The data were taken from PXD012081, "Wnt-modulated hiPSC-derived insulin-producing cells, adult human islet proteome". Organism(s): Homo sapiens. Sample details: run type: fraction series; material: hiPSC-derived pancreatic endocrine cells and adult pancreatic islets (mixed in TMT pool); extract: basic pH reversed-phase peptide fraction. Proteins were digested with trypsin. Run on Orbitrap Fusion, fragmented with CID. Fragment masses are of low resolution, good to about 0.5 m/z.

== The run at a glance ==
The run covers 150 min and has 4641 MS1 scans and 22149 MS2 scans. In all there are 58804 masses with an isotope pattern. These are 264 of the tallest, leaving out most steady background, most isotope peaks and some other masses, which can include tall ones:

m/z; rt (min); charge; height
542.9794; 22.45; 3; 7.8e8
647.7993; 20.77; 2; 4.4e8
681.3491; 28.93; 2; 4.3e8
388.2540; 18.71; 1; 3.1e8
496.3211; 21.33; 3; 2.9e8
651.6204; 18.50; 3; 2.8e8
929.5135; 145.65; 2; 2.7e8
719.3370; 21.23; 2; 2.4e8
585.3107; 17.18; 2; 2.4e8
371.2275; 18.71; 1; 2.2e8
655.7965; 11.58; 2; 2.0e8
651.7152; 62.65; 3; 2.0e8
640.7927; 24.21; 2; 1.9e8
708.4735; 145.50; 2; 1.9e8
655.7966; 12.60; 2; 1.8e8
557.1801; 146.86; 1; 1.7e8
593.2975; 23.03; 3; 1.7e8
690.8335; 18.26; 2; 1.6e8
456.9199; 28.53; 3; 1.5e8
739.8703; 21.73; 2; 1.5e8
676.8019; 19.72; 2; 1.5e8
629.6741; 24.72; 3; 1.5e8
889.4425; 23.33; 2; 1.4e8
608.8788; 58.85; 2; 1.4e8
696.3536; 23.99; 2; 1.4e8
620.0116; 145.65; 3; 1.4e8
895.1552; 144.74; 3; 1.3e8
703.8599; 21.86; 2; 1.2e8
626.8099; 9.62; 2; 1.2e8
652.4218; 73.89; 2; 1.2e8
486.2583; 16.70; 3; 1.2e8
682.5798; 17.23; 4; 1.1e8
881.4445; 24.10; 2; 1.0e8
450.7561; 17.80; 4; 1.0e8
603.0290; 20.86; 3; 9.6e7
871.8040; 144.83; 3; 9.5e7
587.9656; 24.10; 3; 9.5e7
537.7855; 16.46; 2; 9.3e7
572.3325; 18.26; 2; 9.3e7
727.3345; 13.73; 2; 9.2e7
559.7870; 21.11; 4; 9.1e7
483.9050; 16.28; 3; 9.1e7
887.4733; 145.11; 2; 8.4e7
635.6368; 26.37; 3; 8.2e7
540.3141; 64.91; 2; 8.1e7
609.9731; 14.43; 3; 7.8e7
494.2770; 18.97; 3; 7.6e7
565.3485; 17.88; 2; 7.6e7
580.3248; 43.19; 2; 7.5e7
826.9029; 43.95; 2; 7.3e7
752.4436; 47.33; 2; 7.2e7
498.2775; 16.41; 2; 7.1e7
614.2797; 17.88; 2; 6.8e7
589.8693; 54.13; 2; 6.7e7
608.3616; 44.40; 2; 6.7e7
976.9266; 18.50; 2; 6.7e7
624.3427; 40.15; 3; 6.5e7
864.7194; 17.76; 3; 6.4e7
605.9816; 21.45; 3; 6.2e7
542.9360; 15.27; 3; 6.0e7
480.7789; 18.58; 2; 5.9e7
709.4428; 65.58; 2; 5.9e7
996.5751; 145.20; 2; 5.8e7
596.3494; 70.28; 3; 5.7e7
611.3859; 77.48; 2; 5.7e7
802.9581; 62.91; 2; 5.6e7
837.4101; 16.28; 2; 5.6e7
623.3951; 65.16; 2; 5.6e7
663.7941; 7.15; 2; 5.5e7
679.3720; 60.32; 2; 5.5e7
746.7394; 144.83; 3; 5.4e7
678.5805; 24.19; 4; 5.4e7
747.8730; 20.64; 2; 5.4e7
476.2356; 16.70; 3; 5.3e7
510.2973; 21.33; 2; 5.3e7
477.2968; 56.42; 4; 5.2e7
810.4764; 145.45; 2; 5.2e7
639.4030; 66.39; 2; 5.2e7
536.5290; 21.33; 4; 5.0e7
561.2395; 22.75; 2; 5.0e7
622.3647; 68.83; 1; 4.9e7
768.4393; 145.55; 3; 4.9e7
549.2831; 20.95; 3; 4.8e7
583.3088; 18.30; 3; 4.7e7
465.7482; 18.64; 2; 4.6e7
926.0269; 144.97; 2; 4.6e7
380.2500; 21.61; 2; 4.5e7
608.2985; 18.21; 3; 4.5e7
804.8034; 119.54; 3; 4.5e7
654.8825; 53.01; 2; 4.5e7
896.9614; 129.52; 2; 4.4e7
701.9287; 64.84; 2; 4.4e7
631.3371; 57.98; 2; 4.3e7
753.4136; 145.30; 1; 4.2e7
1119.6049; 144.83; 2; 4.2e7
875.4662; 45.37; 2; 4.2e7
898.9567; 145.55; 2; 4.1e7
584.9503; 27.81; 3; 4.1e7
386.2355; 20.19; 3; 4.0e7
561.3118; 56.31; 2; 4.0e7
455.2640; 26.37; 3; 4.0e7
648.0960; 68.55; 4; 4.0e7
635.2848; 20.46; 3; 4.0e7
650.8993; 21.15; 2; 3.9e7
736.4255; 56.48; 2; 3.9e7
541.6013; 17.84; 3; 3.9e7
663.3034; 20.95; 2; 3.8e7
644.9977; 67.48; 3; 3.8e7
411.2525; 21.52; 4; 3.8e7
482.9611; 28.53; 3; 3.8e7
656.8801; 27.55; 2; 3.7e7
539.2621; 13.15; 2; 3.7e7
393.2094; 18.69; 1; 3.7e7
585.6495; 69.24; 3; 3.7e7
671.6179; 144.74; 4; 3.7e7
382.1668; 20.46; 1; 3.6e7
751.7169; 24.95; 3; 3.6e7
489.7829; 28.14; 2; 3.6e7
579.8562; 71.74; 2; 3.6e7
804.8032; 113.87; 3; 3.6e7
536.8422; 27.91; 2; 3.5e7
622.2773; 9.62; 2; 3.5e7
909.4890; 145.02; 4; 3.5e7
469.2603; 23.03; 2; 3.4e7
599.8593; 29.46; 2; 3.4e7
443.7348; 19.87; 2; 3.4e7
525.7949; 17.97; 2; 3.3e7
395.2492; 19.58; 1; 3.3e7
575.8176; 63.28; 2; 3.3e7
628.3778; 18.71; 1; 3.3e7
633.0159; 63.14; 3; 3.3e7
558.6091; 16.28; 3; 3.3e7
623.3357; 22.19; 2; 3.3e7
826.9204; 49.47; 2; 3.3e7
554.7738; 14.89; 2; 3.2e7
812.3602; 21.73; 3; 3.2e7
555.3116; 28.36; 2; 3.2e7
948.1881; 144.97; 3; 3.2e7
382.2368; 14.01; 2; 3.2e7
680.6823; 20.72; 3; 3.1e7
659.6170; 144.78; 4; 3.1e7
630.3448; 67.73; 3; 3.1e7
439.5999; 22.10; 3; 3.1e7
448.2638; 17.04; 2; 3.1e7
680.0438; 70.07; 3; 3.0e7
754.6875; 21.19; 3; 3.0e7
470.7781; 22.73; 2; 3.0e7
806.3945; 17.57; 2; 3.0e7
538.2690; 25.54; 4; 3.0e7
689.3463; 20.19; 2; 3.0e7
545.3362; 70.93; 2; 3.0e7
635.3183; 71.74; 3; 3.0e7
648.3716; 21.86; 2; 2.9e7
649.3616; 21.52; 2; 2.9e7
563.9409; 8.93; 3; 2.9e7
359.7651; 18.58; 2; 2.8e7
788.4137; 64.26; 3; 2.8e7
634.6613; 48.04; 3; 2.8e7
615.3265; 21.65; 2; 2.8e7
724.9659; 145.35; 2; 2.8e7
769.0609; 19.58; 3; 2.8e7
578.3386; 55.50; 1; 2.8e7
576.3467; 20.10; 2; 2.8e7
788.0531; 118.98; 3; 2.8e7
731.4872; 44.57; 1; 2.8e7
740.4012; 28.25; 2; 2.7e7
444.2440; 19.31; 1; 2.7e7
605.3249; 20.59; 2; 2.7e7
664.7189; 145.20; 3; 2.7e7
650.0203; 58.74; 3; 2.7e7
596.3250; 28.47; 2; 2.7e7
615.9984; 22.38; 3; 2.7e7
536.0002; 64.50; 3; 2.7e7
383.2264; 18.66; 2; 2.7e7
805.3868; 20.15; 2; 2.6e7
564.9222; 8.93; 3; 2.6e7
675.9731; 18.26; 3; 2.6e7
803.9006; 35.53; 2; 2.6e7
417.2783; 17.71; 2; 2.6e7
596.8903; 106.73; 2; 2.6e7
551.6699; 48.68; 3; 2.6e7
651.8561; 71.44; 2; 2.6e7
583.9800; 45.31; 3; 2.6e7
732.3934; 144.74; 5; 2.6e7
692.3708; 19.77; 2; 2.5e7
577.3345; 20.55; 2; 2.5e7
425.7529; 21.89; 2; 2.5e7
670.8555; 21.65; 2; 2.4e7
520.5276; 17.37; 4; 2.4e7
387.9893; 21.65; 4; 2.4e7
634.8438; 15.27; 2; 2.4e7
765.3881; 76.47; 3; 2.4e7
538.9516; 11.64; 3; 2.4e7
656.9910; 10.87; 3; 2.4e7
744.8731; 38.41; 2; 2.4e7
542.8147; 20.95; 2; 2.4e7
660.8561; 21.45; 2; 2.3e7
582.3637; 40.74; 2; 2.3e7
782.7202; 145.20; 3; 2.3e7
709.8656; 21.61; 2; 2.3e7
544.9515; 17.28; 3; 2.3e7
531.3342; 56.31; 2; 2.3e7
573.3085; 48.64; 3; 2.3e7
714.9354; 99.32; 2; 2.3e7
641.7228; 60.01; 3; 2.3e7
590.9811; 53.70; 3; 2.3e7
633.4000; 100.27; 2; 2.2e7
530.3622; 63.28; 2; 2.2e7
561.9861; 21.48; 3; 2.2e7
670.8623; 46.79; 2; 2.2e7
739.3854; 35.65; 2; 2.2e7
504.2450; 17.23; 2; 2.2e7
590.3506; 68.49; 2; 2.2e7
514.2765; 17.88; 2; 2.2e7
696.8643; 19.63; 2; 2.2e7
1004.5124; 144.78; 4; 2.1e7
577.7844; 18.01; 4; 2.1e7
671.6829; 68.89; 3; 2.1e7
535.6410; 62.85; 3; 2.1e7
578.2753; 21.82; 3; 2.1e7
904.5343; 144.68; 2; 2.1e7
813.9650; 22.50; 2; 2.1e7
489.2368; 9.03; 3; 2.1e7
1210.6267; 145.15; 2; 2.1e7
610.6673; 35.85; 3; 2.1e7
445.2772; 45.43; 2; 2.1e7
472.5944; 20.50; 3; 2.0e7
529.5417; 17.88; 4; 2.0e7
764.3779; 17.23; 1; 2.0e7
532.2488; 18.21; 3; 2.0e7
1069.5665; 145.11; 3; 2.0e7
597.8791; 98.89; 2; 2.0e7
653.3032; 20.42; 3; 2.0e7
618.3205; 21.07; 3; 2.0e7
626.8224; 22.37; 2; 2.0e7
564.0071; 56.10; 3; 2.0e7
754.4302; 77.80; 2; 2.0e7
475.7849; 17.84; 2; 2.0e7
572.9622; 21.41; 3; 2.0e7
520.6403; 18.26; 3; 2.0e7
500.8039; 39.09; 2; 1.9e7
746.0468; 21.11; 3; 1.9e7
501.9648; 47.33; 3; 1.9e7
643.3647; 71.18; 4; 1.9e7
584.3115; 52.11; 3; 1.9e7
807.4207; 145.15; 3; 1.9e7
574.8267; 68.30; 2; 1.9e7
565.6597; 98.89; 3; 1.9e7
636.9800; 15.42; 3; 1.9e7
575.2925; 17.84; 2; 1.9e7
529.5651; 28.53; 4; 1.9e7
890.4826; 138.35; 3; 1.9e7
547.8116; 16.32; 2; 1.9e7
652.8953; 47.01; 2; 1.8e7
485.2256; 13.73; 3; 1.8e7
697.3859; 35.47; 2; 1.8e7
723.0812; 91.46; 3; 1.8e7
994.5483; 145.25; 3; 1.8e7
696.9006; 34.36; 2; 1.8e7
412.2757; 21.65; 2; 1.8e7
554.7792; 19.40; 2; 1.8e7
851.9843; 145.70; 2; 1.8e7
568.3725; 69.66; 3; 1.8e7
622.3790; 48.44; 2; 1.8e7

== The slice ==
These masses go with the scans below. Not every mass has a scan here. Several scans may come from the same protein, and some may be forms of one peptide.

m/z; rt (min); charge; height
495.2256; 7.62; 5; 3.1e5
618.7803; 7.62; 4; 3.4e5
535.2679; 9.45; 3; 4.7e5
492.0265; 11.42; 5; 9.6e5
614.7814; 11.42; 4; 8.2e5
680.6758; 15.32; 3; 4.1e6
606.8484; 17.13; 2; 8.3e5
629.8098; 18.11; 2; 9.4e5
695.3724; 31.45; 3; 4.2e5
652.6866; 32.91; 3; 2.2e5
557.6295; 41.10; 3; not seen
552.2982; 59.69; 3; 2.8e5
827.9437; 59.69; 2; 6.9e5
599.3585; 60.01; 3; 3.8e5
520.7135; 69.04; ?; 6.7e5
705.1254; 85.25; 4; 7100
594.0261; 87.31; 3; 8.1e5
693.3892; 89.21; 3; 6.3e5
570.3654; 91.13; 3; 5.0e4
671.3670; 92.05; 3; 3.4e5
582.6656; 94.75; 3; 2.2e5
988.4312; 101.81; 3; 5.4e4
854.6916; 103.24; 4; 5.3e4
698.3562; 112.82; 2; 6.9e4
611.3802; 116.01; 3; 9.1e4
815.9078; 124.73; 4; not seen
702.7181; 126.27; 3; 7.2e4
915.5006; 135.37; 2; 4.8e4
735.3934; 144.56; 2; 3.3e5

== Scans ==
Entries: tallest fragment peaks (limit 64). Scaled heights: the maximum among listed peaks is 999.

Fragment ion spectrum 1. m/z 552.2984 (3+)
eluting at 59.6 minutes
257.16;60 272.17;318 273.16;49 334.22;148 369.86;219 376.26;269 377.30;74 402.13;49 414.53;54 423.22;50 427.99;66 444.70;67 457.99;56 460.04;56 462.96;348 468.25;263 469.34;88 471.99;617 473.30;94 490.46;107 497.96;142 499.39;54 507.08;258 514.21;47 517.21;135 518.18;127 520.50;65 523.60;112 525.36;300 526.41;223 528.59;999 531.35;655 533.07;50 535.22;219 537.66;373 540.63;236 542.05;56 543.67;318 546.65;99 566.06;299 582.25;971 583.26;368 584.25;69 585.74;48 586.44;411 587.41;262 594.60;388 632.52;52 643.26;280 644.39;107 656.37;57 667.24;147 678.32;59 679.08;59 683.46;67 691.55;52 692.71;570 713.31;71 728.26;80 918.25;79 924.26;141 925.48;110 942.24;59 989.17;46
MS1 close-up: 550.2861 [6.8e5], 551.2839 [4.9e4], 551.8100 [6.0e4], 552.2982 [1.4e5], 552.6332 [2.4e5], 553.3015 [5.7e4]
Marked peaks:
272.17  y2
402.13  b2
462.96  b8-H2O^2+
468.25  y4
469.34  y4 iso1
471.99  b8^2+
473.30  b3
497.96  y10-H2O^2+
507.08  y10^2+
525.36  y5
528.59  b9-H2O^2+
535.22  y11^2+
537.66  b9^2+
546.65  precursor-H2O^3+
566.06  b10^2+
582.25  y6
583.26  y6 iso1
586.44  b4
594.60  b11^2+
643.26  b5 or b12^2+
683.46  b13-H2O^2+
692.71  b13^2+
713.31  y7
Candidate: (tmt)-TAALGPDSMGGPVPR, probability 99%
Source protein: Protein YIF1A (YIF1A, O95070)

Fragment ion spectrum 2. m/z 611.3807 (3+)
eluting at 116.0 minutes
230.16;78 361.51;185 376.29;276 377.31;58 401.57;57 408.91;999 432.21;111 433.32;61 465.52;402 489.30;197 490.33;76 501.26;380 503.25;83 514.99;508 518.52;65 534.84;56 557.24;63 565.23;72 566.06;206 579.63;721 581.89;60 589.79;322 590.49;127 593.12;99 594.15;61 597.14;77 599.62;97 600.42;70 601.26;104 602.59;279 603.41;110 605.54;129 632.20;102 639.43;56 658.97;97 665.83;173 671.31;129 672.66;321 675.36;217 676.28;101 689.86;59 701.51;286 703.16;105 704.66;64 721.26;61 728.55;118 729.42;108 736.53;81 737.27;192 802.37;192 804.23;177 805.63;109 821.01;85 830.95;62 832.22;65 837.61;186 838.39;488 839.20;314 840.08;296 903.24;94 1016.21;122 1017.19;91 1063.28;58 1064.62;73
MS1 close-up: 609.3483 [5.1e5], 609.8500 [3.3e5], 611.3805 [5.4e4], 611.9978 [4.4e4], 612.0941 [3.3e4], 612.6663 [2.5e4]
Marked peaks:
376.29  y1
377.31  y1 iso1
408.91  b3^2+
465.52  b4^2+
489.30  y2
490.33  y2 iso1
514.99  b5^2+
557.24  y7-H2O^2+
579.63  b6^2+
605.54  precursor-H2O^3+
672.66  b7^2+
675.36  y3
676.28  y3 iso1
701.51  b2
Candidate: (tmt)-NK(tmt)DLVEWLK(tmt), probability 99%
Source protein: Chromodomain-helicase-DNA-binding protein 7 (CHD7, Q9P2D1)

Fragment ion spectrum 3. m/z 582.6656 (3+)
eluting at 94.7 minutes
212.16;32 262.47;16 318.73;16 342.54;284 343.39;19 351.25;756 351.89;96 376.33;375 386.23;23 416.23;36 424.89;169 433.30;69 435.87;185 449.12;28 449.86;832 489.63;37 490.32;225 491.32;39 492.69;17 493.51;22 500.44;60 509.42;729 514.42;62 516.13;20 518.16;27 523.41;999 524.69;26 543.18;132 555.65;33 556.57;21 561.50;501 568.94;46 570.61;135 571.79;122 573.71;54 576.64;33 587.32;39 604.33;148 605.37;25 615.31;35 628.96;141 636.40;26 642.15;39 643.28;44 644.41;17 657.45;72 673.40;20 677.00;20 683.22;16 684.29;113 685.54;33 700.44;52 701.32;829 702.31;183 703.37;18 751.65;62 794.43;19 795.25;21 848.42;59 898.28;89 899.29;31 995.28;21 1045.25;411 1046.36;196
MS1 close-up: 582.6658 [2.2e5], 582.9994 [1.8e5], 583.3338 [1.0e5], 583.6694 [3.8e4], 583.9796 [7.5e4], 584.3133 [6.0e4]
Marked peaks:
351.25  y5^2+
376.33  y1
386.23  b2
424.89  y6^2+
433.30  y2
449.86  b6^2+
490.32  y3
491.32  y3 iso1
523.41  b7^2+ or b3
587.32  y4-NH3
604.33  y4
605.37  y4 iso1
628.96  b9^2+
636.40  b4
657.45  b10^2+
684.29  y5-NH3
701.32  y5
702.31  y5 iso1
848.42  y6
898.28  b6
899.29  b6 iso1
Candidate: (tmt)-VGHLDFFPNGGK(tmt), probability 99%
Source protein: Pancreatic lipase-related protein 2 (PNLIPRP2, P54317)

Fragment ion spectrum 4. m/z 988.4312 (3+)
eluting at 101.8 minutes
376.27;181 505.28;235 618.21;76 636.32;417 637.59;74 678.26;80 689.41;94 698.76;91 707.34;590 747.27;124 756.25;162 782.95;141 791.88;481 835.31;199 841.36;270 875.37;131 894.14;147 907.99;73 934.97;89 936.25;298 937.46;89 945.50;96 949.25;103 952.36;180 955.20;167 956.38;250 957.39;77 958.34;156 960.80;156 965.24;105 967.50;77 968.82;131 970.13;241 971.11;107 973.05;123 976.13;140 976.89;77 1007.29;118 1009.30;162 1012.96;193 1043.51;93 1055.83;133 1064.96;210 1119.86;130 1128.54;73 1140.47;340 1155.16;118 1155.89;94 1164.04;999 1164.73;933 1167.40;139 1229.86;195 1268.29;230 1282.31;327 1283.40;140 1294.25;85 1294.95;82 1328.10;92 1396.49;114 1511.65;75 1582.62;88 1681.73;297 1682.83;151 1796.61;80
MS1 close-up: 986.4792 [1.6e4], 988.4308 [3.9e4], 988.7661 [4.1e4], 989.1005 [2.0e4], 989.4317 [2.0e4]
Marked peaks:
376.27  y1
505.28  y2
618.21  y3-H2O
636.32  y3
678.26  b4
689.41  y4-H2O
707.34  y4
747.27  b5-H2O or b11-H2O^2+
756.25  b11^2+
782.95  b12-H2O^2+
791.88  b12^2+
835.31  y5
841.36  b13^2+
894.14  b6
936.25  y6
1007.29  y7
1009.30  b7
1055.83  b17-H2O^2+
1064.96  b17^2+
1119.86  b18-H2O^2+
1140.47  b8
1164.04  b19^2+
1167.40  y8
1229.86  b20^2+
1268.29  b9
1282.31  y9
1283.40  y9 iso1
1294.95  b21^2+
1396.49  b10
1511.65  b11
1582.62  b12
1681.73  b13
1682.83  b13 iso1
1796.61  b14
Candidate: (tmt)-N(deam)ADM(ox)SEDMQQDAVDC(cam)ATQAMEK(tmt), probability 95%
Source protein: Dynein light chain 2, cytoplasmic (DYNLL2, Q96FJ2)

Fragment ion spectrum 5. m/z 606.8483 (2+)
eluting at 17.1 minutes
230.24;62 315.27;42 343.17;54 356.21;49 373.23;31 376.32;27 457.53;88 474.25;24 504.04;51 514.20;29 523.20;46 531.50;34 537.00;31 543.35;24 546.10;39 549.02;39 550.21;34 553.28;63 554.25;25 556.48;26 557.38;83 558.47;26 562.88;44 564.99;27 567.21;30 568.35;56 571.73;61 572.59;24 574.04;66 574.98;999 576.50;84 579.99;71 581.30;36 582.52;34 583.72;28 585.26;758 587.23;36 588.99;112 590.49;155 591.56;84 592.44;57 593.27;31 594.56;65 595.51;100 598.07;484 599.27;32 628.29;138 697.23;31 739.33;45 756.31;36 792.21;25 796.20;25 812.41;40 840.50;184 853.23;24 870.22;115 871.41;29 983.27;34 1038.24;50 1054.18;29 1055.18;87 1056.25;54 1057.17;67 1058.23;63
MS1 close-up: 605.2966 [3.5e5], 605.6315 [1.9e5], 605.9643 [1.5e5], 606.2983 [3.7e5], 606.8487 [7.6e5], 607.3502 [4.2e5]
Marked peaks:
315.27  a1
343.17  b1
356.21  y3-NH3
373.23  y3
457.53  b2
474.25  y4
514.20  y5-NH3
557.38  a3
567.21  b3-H2O
568.35  b3-NH3
585.26  b3
598.07  precursor-H2O^2+
628.29  y6
756.31  y7
840.50  b6
870.22  y8
871.41  y8 iso1
Candidate: (tmt)-LNQPGTPTR, probability 99%
Source protein: Dual specificity mitogen-activated protein kinase kinase 2 (MAP2K2, P36507)

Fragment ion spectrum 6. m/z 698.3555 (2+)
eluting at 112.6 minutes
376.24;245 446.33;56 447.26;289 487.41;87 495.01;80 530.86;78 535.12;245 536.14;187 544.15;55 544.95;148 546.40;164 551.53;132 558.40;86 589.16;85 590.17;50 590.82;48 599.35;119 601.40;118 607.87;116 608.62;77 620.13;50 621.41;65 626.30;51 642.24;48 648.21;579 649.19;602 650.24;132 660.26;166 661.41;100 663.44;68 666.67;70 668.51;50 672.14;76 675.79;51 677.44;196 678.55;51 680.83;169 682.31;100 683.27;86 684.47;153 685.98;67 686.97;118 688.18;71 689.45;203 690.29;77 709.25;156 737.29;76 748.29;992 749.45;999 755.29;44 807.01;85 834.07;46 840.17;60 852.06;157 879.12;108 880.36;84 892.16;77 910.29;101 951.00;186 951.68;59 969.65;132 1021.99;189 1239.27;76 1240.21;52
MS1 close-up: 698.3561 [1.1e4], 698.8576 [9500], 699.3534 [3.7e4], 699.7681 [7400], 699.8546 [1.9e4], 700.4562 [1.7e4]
Marked peaks: no ion series assigned
Candidate: no peptide assigned

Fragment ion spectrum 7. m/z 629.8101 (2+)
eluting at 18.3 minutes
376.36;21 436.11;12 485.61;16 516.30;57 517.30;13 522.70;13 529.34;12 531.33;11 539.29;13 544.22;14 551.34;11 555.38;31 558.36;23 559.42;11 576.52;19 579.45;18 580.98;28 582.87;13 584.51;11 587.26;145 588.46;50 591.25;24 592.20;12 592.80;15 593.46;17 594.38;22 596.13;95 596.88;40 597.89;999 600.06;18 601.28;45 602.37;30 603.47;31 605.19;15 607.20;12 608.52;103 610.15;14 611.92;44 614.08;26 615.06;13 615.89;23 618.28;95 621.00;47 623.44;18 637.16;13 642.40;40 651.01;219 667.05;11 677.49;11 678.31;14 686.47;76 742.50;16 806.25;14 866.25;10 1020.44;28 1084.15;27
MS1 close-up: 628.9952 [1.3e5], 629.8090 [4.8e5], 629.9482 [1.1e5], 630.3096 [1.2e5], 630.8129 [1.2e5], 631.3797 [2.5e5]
Marked peaks:
651.01  y5
1084.15  b7
Candidate: (tmt)-C(cam)M(ox)AVVYDR, probability 90%
Source protein: C-Jun-amino-terminal kinase-interacting protein 3 (MAPK8IP3, Q9UPT6)

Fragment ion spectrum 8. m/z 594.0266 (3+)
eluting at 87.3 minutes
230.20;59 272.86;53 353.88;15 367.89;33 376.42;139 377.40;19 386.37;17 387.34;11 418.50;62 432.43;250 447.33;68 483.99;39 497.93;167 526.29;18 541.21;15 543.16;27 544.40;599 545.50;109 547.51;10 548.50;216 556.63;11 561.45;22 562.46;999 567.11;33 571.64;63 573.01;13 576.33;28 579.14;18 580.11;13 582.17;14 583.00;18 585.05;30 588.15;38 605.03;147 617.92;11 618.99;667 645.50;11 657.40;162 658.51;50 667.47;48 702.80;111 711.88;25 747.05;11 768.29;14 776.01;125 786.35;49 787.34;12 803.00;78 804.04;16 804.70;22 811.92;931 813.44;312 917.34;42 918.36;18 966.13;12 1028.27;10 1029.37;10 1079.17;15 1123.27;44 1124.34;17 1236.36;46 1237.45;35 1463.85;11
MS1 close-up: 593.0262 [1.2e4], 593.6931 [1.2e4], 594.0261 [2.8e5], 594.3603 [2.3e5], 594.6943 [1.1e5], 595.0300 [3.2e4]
Marked peaks:
272.86  y3^2+
367.89  b2^2+
376.42  y1
377.40  y1 iso1
432.43  b3^2+
447.33  y2
497.93  b4^2+
544.40  y3
545.50  y3 iso1
562.46  b5^2+
588.15  precursor-H2O^3+
618.99  b6^2+
657.40  y4
658.51  y4 iso1
667.47  b7^2+
702.80  b8^2+ or y8^2+
786.35  y5
787.34  y5 iso1
917.34  y6
918.36  y6 iso1
Candidate: (tmt)-FK(tmt)EMELPAK(tmt), probability 99%
Source protein: Plectin (PLEC, Q15149)

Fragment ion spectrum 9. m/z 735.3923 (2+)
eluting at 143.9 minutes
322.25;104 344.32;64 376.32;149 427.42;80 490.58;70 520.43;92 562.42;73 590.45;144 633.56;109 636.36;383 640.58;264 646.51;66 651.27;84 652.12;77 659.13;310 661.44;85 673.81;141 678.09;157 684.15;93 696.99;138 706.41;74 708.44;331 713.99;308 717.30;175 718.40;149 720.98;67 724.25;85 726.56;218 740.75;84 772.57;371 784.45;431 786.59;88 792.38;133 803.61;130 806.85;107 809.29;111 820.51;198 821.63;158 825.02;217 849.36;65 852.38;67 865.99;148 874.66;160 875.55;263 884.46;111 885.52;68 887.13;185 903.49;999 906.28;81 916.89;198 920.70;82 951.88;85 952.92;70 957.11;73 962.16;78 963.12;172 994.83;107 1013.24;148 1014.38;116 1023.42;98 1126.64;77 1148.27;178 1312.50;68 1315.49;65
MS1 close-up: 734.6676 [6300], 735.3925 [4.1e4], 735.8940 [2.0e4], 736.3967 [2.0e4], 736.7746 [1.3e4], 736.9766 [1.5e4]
Marked peaks:
322.25  y2
661.44  b4
809.29  y7
849.36  b6
906.28  b7
1013.24  y9
1014.38  y9 iso1
1148.27  b9
Candidate: (tmt)-NLGFGMGIEFR, probability 90%
Source protein: FACT complex subunit SPT16 (SUPT16H, Q9Y5B9)

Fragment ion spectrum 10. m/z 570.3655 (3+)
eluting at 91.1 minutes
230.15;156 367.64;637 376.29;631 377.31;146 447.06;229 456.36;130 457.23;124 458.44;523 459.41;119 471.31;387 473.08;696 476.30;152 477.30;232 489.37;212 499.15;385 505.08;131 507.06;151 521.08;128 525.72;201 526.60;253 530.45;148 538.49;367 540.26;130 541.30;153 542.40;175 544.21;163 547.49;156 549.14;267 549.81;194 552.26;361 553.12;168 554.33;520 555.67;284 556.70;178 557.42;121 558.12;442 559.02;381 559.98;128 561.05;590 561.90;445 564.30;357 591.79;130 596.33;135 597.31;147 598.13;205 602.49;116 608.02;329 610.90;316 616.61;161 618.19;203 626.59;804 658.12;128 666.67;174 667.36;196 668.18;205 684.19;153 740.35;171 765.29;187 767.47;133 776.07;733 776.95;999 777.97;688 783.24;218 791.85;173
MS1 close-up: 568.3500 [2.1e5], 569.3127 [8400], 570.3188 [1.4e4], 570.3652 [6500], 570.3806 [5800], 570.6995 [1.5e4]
Marked peaks:
376.29  y1
377.31  y1 iso1
458.44  b2
459.41  b2 iso1
471.31  y2-H2O
473.08  b4^2+
489.37  y2
554.33  b5^2+
602.49  y3
610.90  b6^2+
626.59  y6^2+
667.36  b7^2+
684.19  y7^2+
Candidate: (tmt)-IDK(tmt)EYLLK(tmt), probability 99%
Source protein: Diamine acetyltransferase 1 (SAT1, P21673)

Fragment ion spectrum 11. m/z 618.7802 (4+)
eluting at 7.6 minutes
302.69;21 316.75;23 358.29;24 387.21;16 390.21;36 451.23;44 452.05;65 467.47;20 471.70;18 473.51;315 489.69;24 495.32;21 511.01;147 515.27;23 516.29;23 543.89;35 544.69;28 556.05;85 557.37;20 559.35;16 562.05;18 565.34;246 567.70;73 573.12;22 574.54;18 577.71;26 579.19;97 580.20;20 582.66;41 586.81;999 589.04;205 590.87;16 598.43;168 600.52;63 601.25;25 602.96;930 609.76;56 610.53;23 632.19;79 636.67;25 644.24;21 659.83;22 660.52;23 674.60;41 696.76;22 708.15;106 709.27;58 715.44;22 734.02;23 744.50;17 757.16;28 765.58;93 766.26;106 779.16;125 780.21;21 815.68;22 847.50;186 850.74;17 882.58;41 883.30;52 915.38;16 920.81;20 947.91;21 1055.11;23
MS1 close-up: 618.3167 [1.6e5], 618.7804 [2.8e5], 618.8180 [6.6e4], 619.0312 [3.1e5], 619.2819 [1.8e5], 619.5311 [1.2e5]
Marked peaks:
451.23  y3
473.51  b9^3+
495.32  b2
511.01  b10^3+
565.34  y13^3+ or b11^3+
579.19  y4
580.20  y4 iso1
589.04  b12^3+
632.19  b3
708.15  y5
766.26  b10^2+
779.16  y6 or b4
847.50  b11^2+ or y13^2+
920.81  y14^2+
Candidate: (tmt)-HQHM(ox)HDRDDLYAEQM(ox)ER, probability 99%
Source protein: FACT complex subunit SPT16 (SUPT16H, Q9Y5B9)

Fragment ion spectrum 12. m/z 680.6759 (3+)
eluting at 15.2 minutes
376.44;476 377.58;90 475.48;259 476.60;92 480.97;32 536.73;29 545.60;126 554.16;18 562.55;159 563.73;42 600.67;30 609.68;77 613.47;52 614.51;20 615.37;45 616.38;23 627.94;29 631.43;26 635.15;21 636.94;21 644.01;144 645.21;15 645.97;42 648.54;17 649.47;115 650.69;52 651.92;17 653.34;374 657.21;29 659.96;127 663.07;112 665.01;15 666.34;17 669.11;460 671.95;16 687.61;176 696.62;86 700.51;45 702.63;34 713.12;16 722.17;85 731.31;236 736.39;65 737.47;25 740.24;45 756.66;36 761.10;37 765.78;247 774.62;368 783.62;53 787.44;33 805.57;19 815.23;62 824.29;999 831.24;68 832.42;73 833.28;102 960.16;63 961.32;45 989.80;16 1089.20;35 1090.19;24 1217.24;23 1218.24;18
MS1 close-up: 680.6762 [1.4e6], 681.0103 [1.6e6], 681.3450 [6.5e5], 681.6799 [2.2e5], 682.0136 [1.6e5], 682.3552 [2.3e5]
Marked peaks:
475.48  y3
476.60  y3 iso1
480.97  y8^2+
562.55  y4
563.73  y4 iso1
609.68  b6^2+
631.43  y5-H2O
644.01  b7-H2O^2+
649.47  y5
653.34  b7^2+
687.61  b8-H2O^2+
696.62  b8^2+
731.31  b9-H2O^2+
736.39  y6
737.47  y6 iso1
740.24  b9^2+
774.62  b10-H2O^2+
783.62  b10^2+
Candidate: (tmt)-C(cam)DK(tmt)AFHSSSSYHR, probability 98%
Source protein: Zinc finger protein 700 (ZNF700, Q9H0M5)

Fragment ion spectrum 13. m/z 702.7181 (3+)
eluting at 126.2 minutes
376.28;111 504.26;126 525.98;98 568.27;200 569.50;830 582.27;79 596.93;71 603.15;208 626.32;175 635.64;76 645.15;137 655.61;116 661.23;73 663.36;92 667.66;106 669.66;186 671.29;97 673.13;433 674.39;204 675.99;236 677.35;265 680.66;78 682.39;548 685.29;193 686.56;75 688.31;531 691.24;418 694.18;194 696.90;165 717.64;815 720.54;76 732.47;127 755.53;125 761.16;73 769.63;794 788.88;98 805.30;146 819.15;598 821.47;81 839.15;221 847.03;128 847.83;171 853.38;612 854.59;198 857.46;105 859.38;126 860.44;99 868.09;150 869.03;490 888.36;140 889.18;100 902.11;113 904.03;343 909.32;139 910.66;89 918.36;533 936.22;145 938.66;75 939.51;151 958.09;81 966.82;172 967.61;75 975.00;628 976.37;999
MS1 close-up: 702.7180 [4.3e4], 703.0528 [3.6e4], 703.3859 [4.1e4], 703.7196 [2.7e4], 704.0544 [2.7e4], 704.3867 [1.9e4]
Marked peaks: no ion series assigned
Candidate: no confident match

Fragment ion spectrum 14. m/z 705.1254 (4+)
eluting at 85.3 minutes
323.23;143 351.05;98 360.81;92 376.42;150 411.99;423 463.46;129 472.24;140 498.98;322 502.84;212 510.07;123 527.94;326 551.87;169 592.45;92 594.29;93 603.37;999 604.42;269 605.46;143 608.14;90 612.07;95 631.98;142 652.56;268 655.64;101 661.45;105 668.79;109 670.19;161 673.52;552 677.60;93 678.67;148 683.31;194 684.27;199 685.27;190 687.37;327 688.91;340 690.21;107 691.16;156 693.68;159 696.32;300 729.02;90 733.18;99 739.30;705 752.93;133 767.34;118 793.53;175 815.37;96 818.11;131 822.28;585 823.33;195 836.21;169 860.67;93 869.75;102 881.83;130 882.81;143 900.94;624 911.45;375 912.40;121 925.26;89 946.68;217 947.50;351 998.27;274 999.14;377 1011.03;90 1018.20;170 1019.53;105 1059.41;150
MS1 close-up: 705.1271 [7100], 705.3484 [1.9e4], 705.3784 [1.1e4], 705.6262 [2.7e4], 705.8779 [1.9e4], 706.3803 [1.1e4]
Marked peaks:
472.24  b2
603.37  b3
604.42  b3 iso1
612.07  y5
739.30  y18^3+
752.93  y11^2+
822.28  y7
823.33  y7 iso1
882.81  y13^2+
900.94  b12^2+
911.45  y14^2+
925.26  b6
1011.03  y16^2+
1059.41  y17^2+
Candidate: (tmt)-ELMPPQAGMEK(tmt)EPVPLQHGDR, probability 99%
Source protein: Deubiquitinating protein VCPIP1 (VCPIP1, Q96JH7)

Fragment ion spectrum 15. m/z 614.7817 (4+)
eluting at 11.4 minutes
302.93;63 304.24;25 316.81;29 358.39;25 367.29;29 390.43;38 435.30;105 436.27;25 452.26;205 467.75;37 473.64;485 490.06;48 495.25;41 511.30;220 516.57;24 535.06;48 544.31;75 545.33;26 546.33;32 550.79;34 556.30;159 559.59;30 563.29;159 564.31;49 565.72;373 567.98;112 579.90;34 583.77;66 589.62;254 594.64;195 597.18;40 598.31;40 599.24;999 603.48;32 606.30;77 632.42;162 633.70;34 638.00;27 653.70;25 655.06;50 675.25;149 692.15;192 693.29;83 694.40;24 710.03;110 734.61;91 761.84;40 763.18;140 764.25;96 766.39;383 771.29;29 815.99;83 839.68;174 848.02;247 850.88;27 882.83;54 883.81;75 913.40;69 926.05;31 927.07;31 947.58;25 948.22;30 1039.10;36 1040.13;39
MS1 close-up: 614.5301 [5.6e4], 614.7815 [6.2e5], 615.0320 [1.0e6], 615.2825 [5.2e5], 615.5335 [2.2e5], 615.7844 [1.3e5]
Against scan 11, the neutral mass is about 15.99 Da lighter. The peaks in common include scan 11's b2, b3 and b9^3+. Shifted by that mass: scan 11's y3 to 435.30, y4 to 563.29, y5 to 692.15.
Marked peaks:
304.24  y2
367.29  b1
435.30  y3
436.27  y3 iso1
473.64  b9^3+
495.25  b2
511.30  y8-H2O^2+ or b10^3+
563.29  y4
564.31  y4 iso1
565.72  b11^3+
594.64  b7^2+
632.42  b3
675.25  y5-NH3
692.15  y5
693.29  y5 iso1
763.18  y6
839.68  y13^2+
947.58  b13^2+
Candidate: (tmt)-HQHM(ox)HDRDDLYAEQMER, probability 99%
Source protein: FACT complex subunit SPT16 (SUPT16H, Q9Y5B9)

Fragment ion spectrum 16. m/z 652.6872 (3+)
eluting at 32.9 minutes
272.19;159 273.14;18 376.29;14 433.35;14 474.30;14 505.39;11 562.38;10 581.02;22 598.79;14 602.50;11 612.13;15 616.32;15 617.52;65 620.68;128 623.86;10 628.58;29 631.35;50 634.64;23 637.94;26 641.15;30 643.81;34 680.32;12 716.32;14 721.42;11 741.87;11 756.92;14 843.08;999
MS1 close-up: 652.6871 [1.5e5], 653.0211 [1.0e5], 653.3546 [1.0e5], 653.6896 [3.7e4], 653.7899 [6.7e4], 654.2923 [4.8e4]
Marked peaks:
272.19  y2
581.02  b6^2+
628.58  y6
843.08  b12^2+
Candidate: (tmt)-EDEK(tmt)AEAPLAGDPR, probability 99%
Source protein: Sphingosine-1-phosphate phosphatase 1 (SGPP1, Q9BX95)

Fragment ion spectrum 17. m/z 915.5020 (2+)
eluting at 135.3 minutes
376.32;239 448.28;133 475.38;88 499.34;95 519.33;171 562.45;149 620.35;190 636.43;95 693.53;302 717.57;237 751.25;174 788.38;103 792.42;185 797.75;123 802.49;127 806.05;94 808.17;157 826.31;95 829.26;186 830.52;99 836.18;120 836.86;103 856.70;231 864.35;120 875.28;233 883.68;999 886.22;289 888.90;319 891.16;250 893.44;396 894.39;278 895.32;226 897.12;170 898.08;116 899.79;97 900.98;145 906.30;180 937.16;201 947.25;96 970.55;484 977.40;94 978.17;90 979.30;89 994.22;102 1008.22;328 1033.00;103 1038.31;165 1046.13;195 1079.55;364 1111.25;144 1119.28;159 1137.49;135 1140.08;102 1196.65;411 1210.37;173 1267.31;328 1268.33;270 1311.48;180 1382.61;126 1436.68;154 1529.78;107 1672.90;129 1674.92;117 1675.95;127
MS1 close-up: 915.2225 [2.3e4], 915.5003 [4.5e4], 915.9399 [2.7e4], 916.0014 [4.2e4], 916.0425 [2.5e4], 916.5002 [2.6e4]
Marked peaks:
376.32  y1
448.28  b2
475.38  y2
519.33  b3
562.45  y3
620.35  b4
693.53  y4
751.25  b5
792.42  y5
808.17  b6
893.44  y6
894.39  y6 iso1
906.30  precursor-H2O^2+
1038.31  b8
1079.55  y8
1137.49  b9
1210.37  y9
1311.48  y10
1382.61  y11
1436.68  b12-H2O
1529.78  y12
Candidate: (tmt)-AFATMGETVMSVK(tmt), probability 99%
Source protein: tRNA selenocysteine 1-associated protein 1 (TRNAU1AP, Q9NX07)

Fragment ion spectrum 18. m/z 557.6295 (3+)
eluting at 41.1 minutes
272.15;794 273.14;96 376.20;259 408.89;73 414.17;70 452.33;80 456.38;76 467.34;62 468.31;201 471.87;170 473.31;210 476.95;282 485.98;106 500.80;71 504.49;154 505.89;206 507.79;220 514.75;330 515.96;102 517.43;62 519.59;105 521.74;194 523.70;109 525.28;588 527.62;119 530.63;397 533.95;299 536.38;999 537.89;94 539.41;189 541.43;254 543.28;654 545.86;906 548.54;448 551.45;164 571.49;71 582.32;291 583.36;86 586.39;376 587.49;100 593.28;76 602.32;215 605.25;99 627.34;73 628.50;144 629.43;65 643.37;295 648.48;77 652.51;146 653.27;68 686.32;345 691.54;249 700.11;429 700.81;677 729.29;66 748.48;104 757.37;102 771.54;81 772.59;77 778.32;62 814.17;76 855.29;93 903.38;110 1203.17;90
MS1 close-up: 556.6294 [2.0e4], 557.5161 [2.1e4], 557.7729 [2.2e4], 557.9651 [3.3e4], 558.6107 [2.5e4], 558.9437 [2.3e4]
Against scan 1, this peptide measures about 15.99 Da heavier. Shared peaks include that scan's b3, b4, b8^2+, y2, y4, y5 and y6. Moved by the same mass, divided by the ion's charge: that scan's b11^2+ to 602.32, b13^2+ to 700.81, y7 to 729.29, y10^2+ to 514.75, y11^2+ to 543.28.
Marked peaks:
272.15  y2
408.89  y8^2+
468.31  y4
471.87  b8^2+
473.31  b3
505.89  y10-H2O^2+
514.75  y10^2+
525.28  y5
536.38  b9-H2O^2+
543.28  y11^2+
582.32  y6
583.36  y6 iso1
586.39  b4
587.49  b4 iso1
593.28  b11-H2O^2+
602.32  b11^2+
643.37  b5
691.54  b13-H2O^2+
700.81  b13^2+
729.29  y7
Candidate: (tmt)-TAALGPDSM(ox)GGPVPR, probability 99%
Source protein: Protein YIF1A (YIF1A, O95070)

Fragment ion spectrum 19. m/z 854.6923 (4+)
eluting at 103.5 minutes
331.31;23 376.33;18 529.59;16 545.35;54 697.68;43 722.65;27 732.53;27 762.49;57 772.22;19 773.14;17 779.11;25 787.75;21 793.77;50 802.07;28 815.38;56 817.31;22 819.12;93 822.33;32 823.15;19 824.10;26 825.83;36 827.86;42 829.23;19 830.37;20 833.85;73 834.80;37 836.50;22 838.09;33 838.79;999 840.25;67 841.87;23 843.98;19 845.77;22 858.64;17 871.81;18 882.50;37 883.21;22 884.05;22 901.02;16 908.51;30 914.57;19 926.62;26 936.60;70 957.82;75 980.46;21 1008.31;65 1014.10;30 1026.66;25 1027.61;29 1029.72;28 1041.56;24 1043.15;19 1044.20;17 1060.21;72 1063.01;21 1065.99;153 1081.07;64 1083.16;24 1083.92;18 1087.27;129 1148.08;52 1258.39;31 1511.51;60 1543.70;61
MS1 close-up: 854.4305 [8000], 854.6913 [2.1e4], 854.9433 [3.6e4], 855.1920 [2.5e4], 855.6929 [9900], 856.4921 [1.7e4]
Marked peaks:
331.31  y2
545.35  b3
819.12  b10^2+
883.21  b11^2+
908.51  b6
926.62  b12^2+
1148.08  b16^2+
Candidate: (tmt)-VTDYAEEK(tmt)EIQSSNLETAM(ox)SVIGDRR, probability 99%
Source protein: Huntingtin-interacting protein K (HYPK, Q9NX55)

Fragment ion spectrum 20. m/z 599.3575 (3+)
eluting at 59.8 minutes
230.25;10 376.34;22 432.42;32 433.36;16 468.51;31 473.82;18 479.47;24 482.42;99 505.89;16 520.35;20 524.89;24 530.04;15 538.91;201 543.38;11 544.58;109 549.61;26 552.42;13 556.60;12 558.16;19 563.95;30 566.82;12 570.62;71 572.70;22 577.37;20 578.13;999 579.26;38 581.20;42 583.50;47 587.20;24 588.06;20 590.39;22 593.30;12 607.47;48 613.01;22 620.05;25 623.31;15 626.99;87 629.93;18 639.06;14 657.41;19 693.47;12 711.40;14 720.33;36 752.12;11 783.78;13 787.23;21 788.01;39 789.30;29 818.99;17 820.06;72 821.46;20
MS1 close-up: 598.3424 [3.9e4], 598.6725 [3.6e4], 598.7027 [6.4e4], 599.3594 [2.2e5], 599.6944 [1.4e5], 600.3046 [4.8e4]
Relative to scan 8, this peptide measures about 15.99 Da heavier. Recurring here: that scan's b3^2+, y1 and y3. Shifted by that mass, divided by the ion's charge: scan 8's b6^2+ to 626.99.
Marked peaks:
376.34  y1
432.42  b3^2+
544.58  y3
626.99  b6^2+
Candidate: (tmt)-FK(tmt)EM(ox)ELPAK(tmt), probability 90%
Source protein: Plectin (PLEC, Q15149)

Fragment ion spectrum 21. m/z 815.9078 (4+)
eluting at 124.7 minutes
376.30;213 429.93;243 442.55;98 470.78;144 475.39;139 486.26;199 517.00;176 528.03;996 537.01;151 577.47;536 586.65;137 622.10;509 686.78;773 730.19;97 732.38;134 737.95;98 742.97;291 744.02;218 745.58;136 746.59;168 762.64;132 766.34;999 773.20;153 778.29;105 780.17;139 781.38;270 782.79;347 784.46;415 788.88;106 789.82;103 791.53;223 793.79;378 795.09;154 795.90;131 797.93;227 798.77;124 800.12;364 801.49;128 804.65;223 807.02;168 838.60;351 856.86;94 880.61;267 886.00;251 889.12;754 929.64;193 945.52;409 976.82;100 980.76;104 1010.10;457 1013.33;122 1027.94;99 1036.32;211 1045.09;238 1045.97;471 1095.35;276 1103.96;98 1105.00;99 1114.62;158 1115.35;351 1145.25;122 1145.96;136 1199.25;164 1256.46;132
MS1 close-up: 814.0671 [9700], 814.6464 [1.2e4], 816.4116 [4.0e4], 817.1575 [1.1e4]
Marked peaks:
376.30  y1
429.93  b5^2+
475.39  y2
486.26  b6^2+
517.00  y7^2+
537.01  b7^2+
586.65  b8^2+
622.10  b9^2+ or y3
686.78  b10^2+
730.19  b4
732.38  y4-H2O
742.97  b11^2+
781.38  y11^2+
784.46  b12-H2O^2+
793.79  b12^2+
838.60  y12^2+
886.00  b14^2+
889.12  y13^2+
945.52  y14^2+
1010.10  y15^2+
1045.97  y16^2+
1095.35  y17^2+
1115.35  b17^2+
1145.96  y18^2+
1199.25  b19^2+
1256.46  b20^2+
Candidate: (tmt)-AYHEQLTVAEITNAC(cam)FEPANQM(ox)VK(tmt) plus a sodium ion in place of a proton (+21.982 Da), site not determined, probability 85%
Source protein: Tubulin alpha-1C chain (TUBA1C, Q9BQE3)

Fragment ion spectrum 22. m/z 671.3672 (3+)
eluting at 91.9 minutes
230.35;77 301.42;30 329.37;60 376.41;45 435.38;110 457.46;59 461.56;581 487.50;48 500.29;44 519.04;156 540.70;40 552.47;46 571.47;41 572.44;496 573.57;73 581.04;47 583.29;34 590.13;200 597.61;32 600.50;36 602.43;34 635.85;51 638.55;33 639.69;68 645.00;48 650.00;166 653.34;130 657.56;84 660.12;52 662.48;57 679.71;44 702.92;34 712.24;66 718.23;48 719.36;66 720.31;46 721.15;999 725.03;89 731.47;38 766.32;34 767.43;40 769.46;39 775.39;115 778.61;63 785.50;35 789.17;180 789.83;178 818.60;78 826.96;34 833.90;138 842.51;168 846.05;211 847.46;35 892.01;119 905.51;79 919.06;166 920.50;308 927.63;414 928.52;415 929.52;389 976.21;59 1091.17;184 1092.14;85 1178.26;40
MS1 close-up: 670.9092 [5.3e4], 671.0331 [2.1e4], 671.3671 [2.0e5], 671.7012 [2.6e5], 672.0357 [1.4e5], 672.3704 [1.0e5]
Marked peaks:
301.42  a1
329.37  b1
435.38  y3
457.46  b2
461.56  y5^2+
519.04  y6^2+
572.44  b3
573.57  b3 iso1
719.36  b4
721.15  y9^2+
725.03  b8^2+
778.61  y10^2+
789.83  b9^2+
833.90  y11-H2O^2+ or y11-NH3^2+
842.51  y11^2+
846.05  b10^2+
847.46  b5
Candidate: (tmt)-VQDFQEDK(tmt)ELFR, probability 99%
Source protein: Phytanoyl-CoA dioxygenase, peroxisomal (PHYH, O14832)

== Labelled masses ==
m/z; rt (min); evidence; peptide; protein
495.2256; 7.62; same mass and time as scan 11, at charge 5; (tmt)-HQHM(ox)HDRDDLYAEQM(ox)ER; SUPT16H
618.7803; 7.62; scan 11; (tmt)-HQHM(ox)HDRDDLYAEQM(ox)ER; SUPT16H
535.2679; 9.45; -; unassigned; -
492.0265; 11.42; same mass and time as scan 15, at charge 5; (tmt)-HQHM(ox)HDRDDLYAEQMER; SUPT16H
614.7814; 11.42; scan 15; (tmt)-HQHM(ox)HDRDDLYAEQMER; SUPT16H
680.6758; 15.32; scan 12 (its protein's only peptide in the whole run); (tmt)-C(cam)DK(tmt)AFHSSSSYHR; ZNF700 (rests on one peptide)
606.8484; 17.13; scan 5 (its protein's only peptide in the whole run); (tmt)-LNQPGTPTR; MAP2K2 (rests on one peptide)
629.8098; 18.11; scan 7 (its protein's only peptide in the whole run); (tmt)-C(cam)M(ox)AVVYDR; MAPK8IP3 (rests on one peptide)
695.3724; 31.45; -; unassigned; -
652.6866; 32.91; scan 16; (tmt)-EDEK(tmt)AEAPLAGDPR; SGPP1
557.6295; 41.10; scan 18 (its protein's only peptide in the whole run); (tmt)-TAALGPDSM(ox)GGPVPR; YIF1A (rests on one peptide)
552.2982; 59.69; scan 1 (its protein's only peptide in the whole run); (tmt)-TAALGPDSMGGPVPR; YIF1A (rests on one peptide)
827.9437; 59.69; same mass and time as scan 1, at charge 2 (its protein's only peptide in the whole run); (tmt)-TAALGPDSMGGPVPR; YIF1A (rests on one peptide)
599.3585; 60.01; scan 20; (tmt)-FK(tmt)EM(ox)ELPAK(tmt); PLEC
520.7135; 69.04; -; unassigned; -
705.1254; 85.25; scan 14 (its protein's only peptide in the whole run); (tmt)-ELMPPQAGMEK(tmt)EPVPLQHGDR; VCPIP1 (rests on one peptide)
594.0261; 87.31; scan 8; (tmt)-FK(tmt)EMELPAK(tmt); PLEC
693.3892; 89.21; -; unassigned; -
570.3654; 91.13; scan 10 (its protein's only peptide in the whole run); (tmt)-IDK(tmt)EYLLK(tmt); SAT1 (rests on one peptide)
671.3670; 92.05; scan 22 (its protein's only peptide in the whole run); (tmt)-VQDFQEDK(tmt)ELFR; PHYH (rests on one peptide)
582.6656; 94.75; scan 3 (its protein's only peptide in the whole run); (tmt)-VGHLDFFPNGGK(tmt); PNLIPRP2 (rests on one peptide)
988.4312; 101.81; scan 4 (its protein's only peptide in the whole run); (tmt)-N(deam)ADM(ox)SEDMQQDAVDC(cam)ATQAMEK(tmt); DYNLL2 (rests on one peptide)
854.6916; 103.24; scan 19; (tmt)-VTDYAEEK(tmt)EIQSSNLETAM(ox)SVIGDRR; HYPK
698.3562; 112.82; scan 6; unassigned; -
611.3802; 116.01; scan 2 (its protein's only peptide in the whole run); (tmt)-NK(tmt)DLVEWLK(tmt); CHD7 (rests on one peptide)
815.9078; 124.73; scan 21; (tmt)-AYHEQLTVAEITNAC(cam)FEPANQM(ox)VK(tmt) with a sodium ion in place of a proton (+21.982 Da) (unlocalised); TUBA1C
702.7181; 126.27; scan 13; unassigned; -
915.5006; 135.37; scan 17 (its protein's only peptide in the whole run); (tmt)-AFATMGETVMSVK(tmt); TRNAU1AP (rests on one peptide)
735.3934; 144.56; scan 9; (tmt)-NLGFGMGIEFR; SUPT16H

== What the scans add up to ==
- Scans 9, 11 and 15: 2 peptides of FACT complex subunit SPT16 (SUPT16H, Q9Y5B9). These scans cover residues 347-357 and 754-770 of its 1047 residues.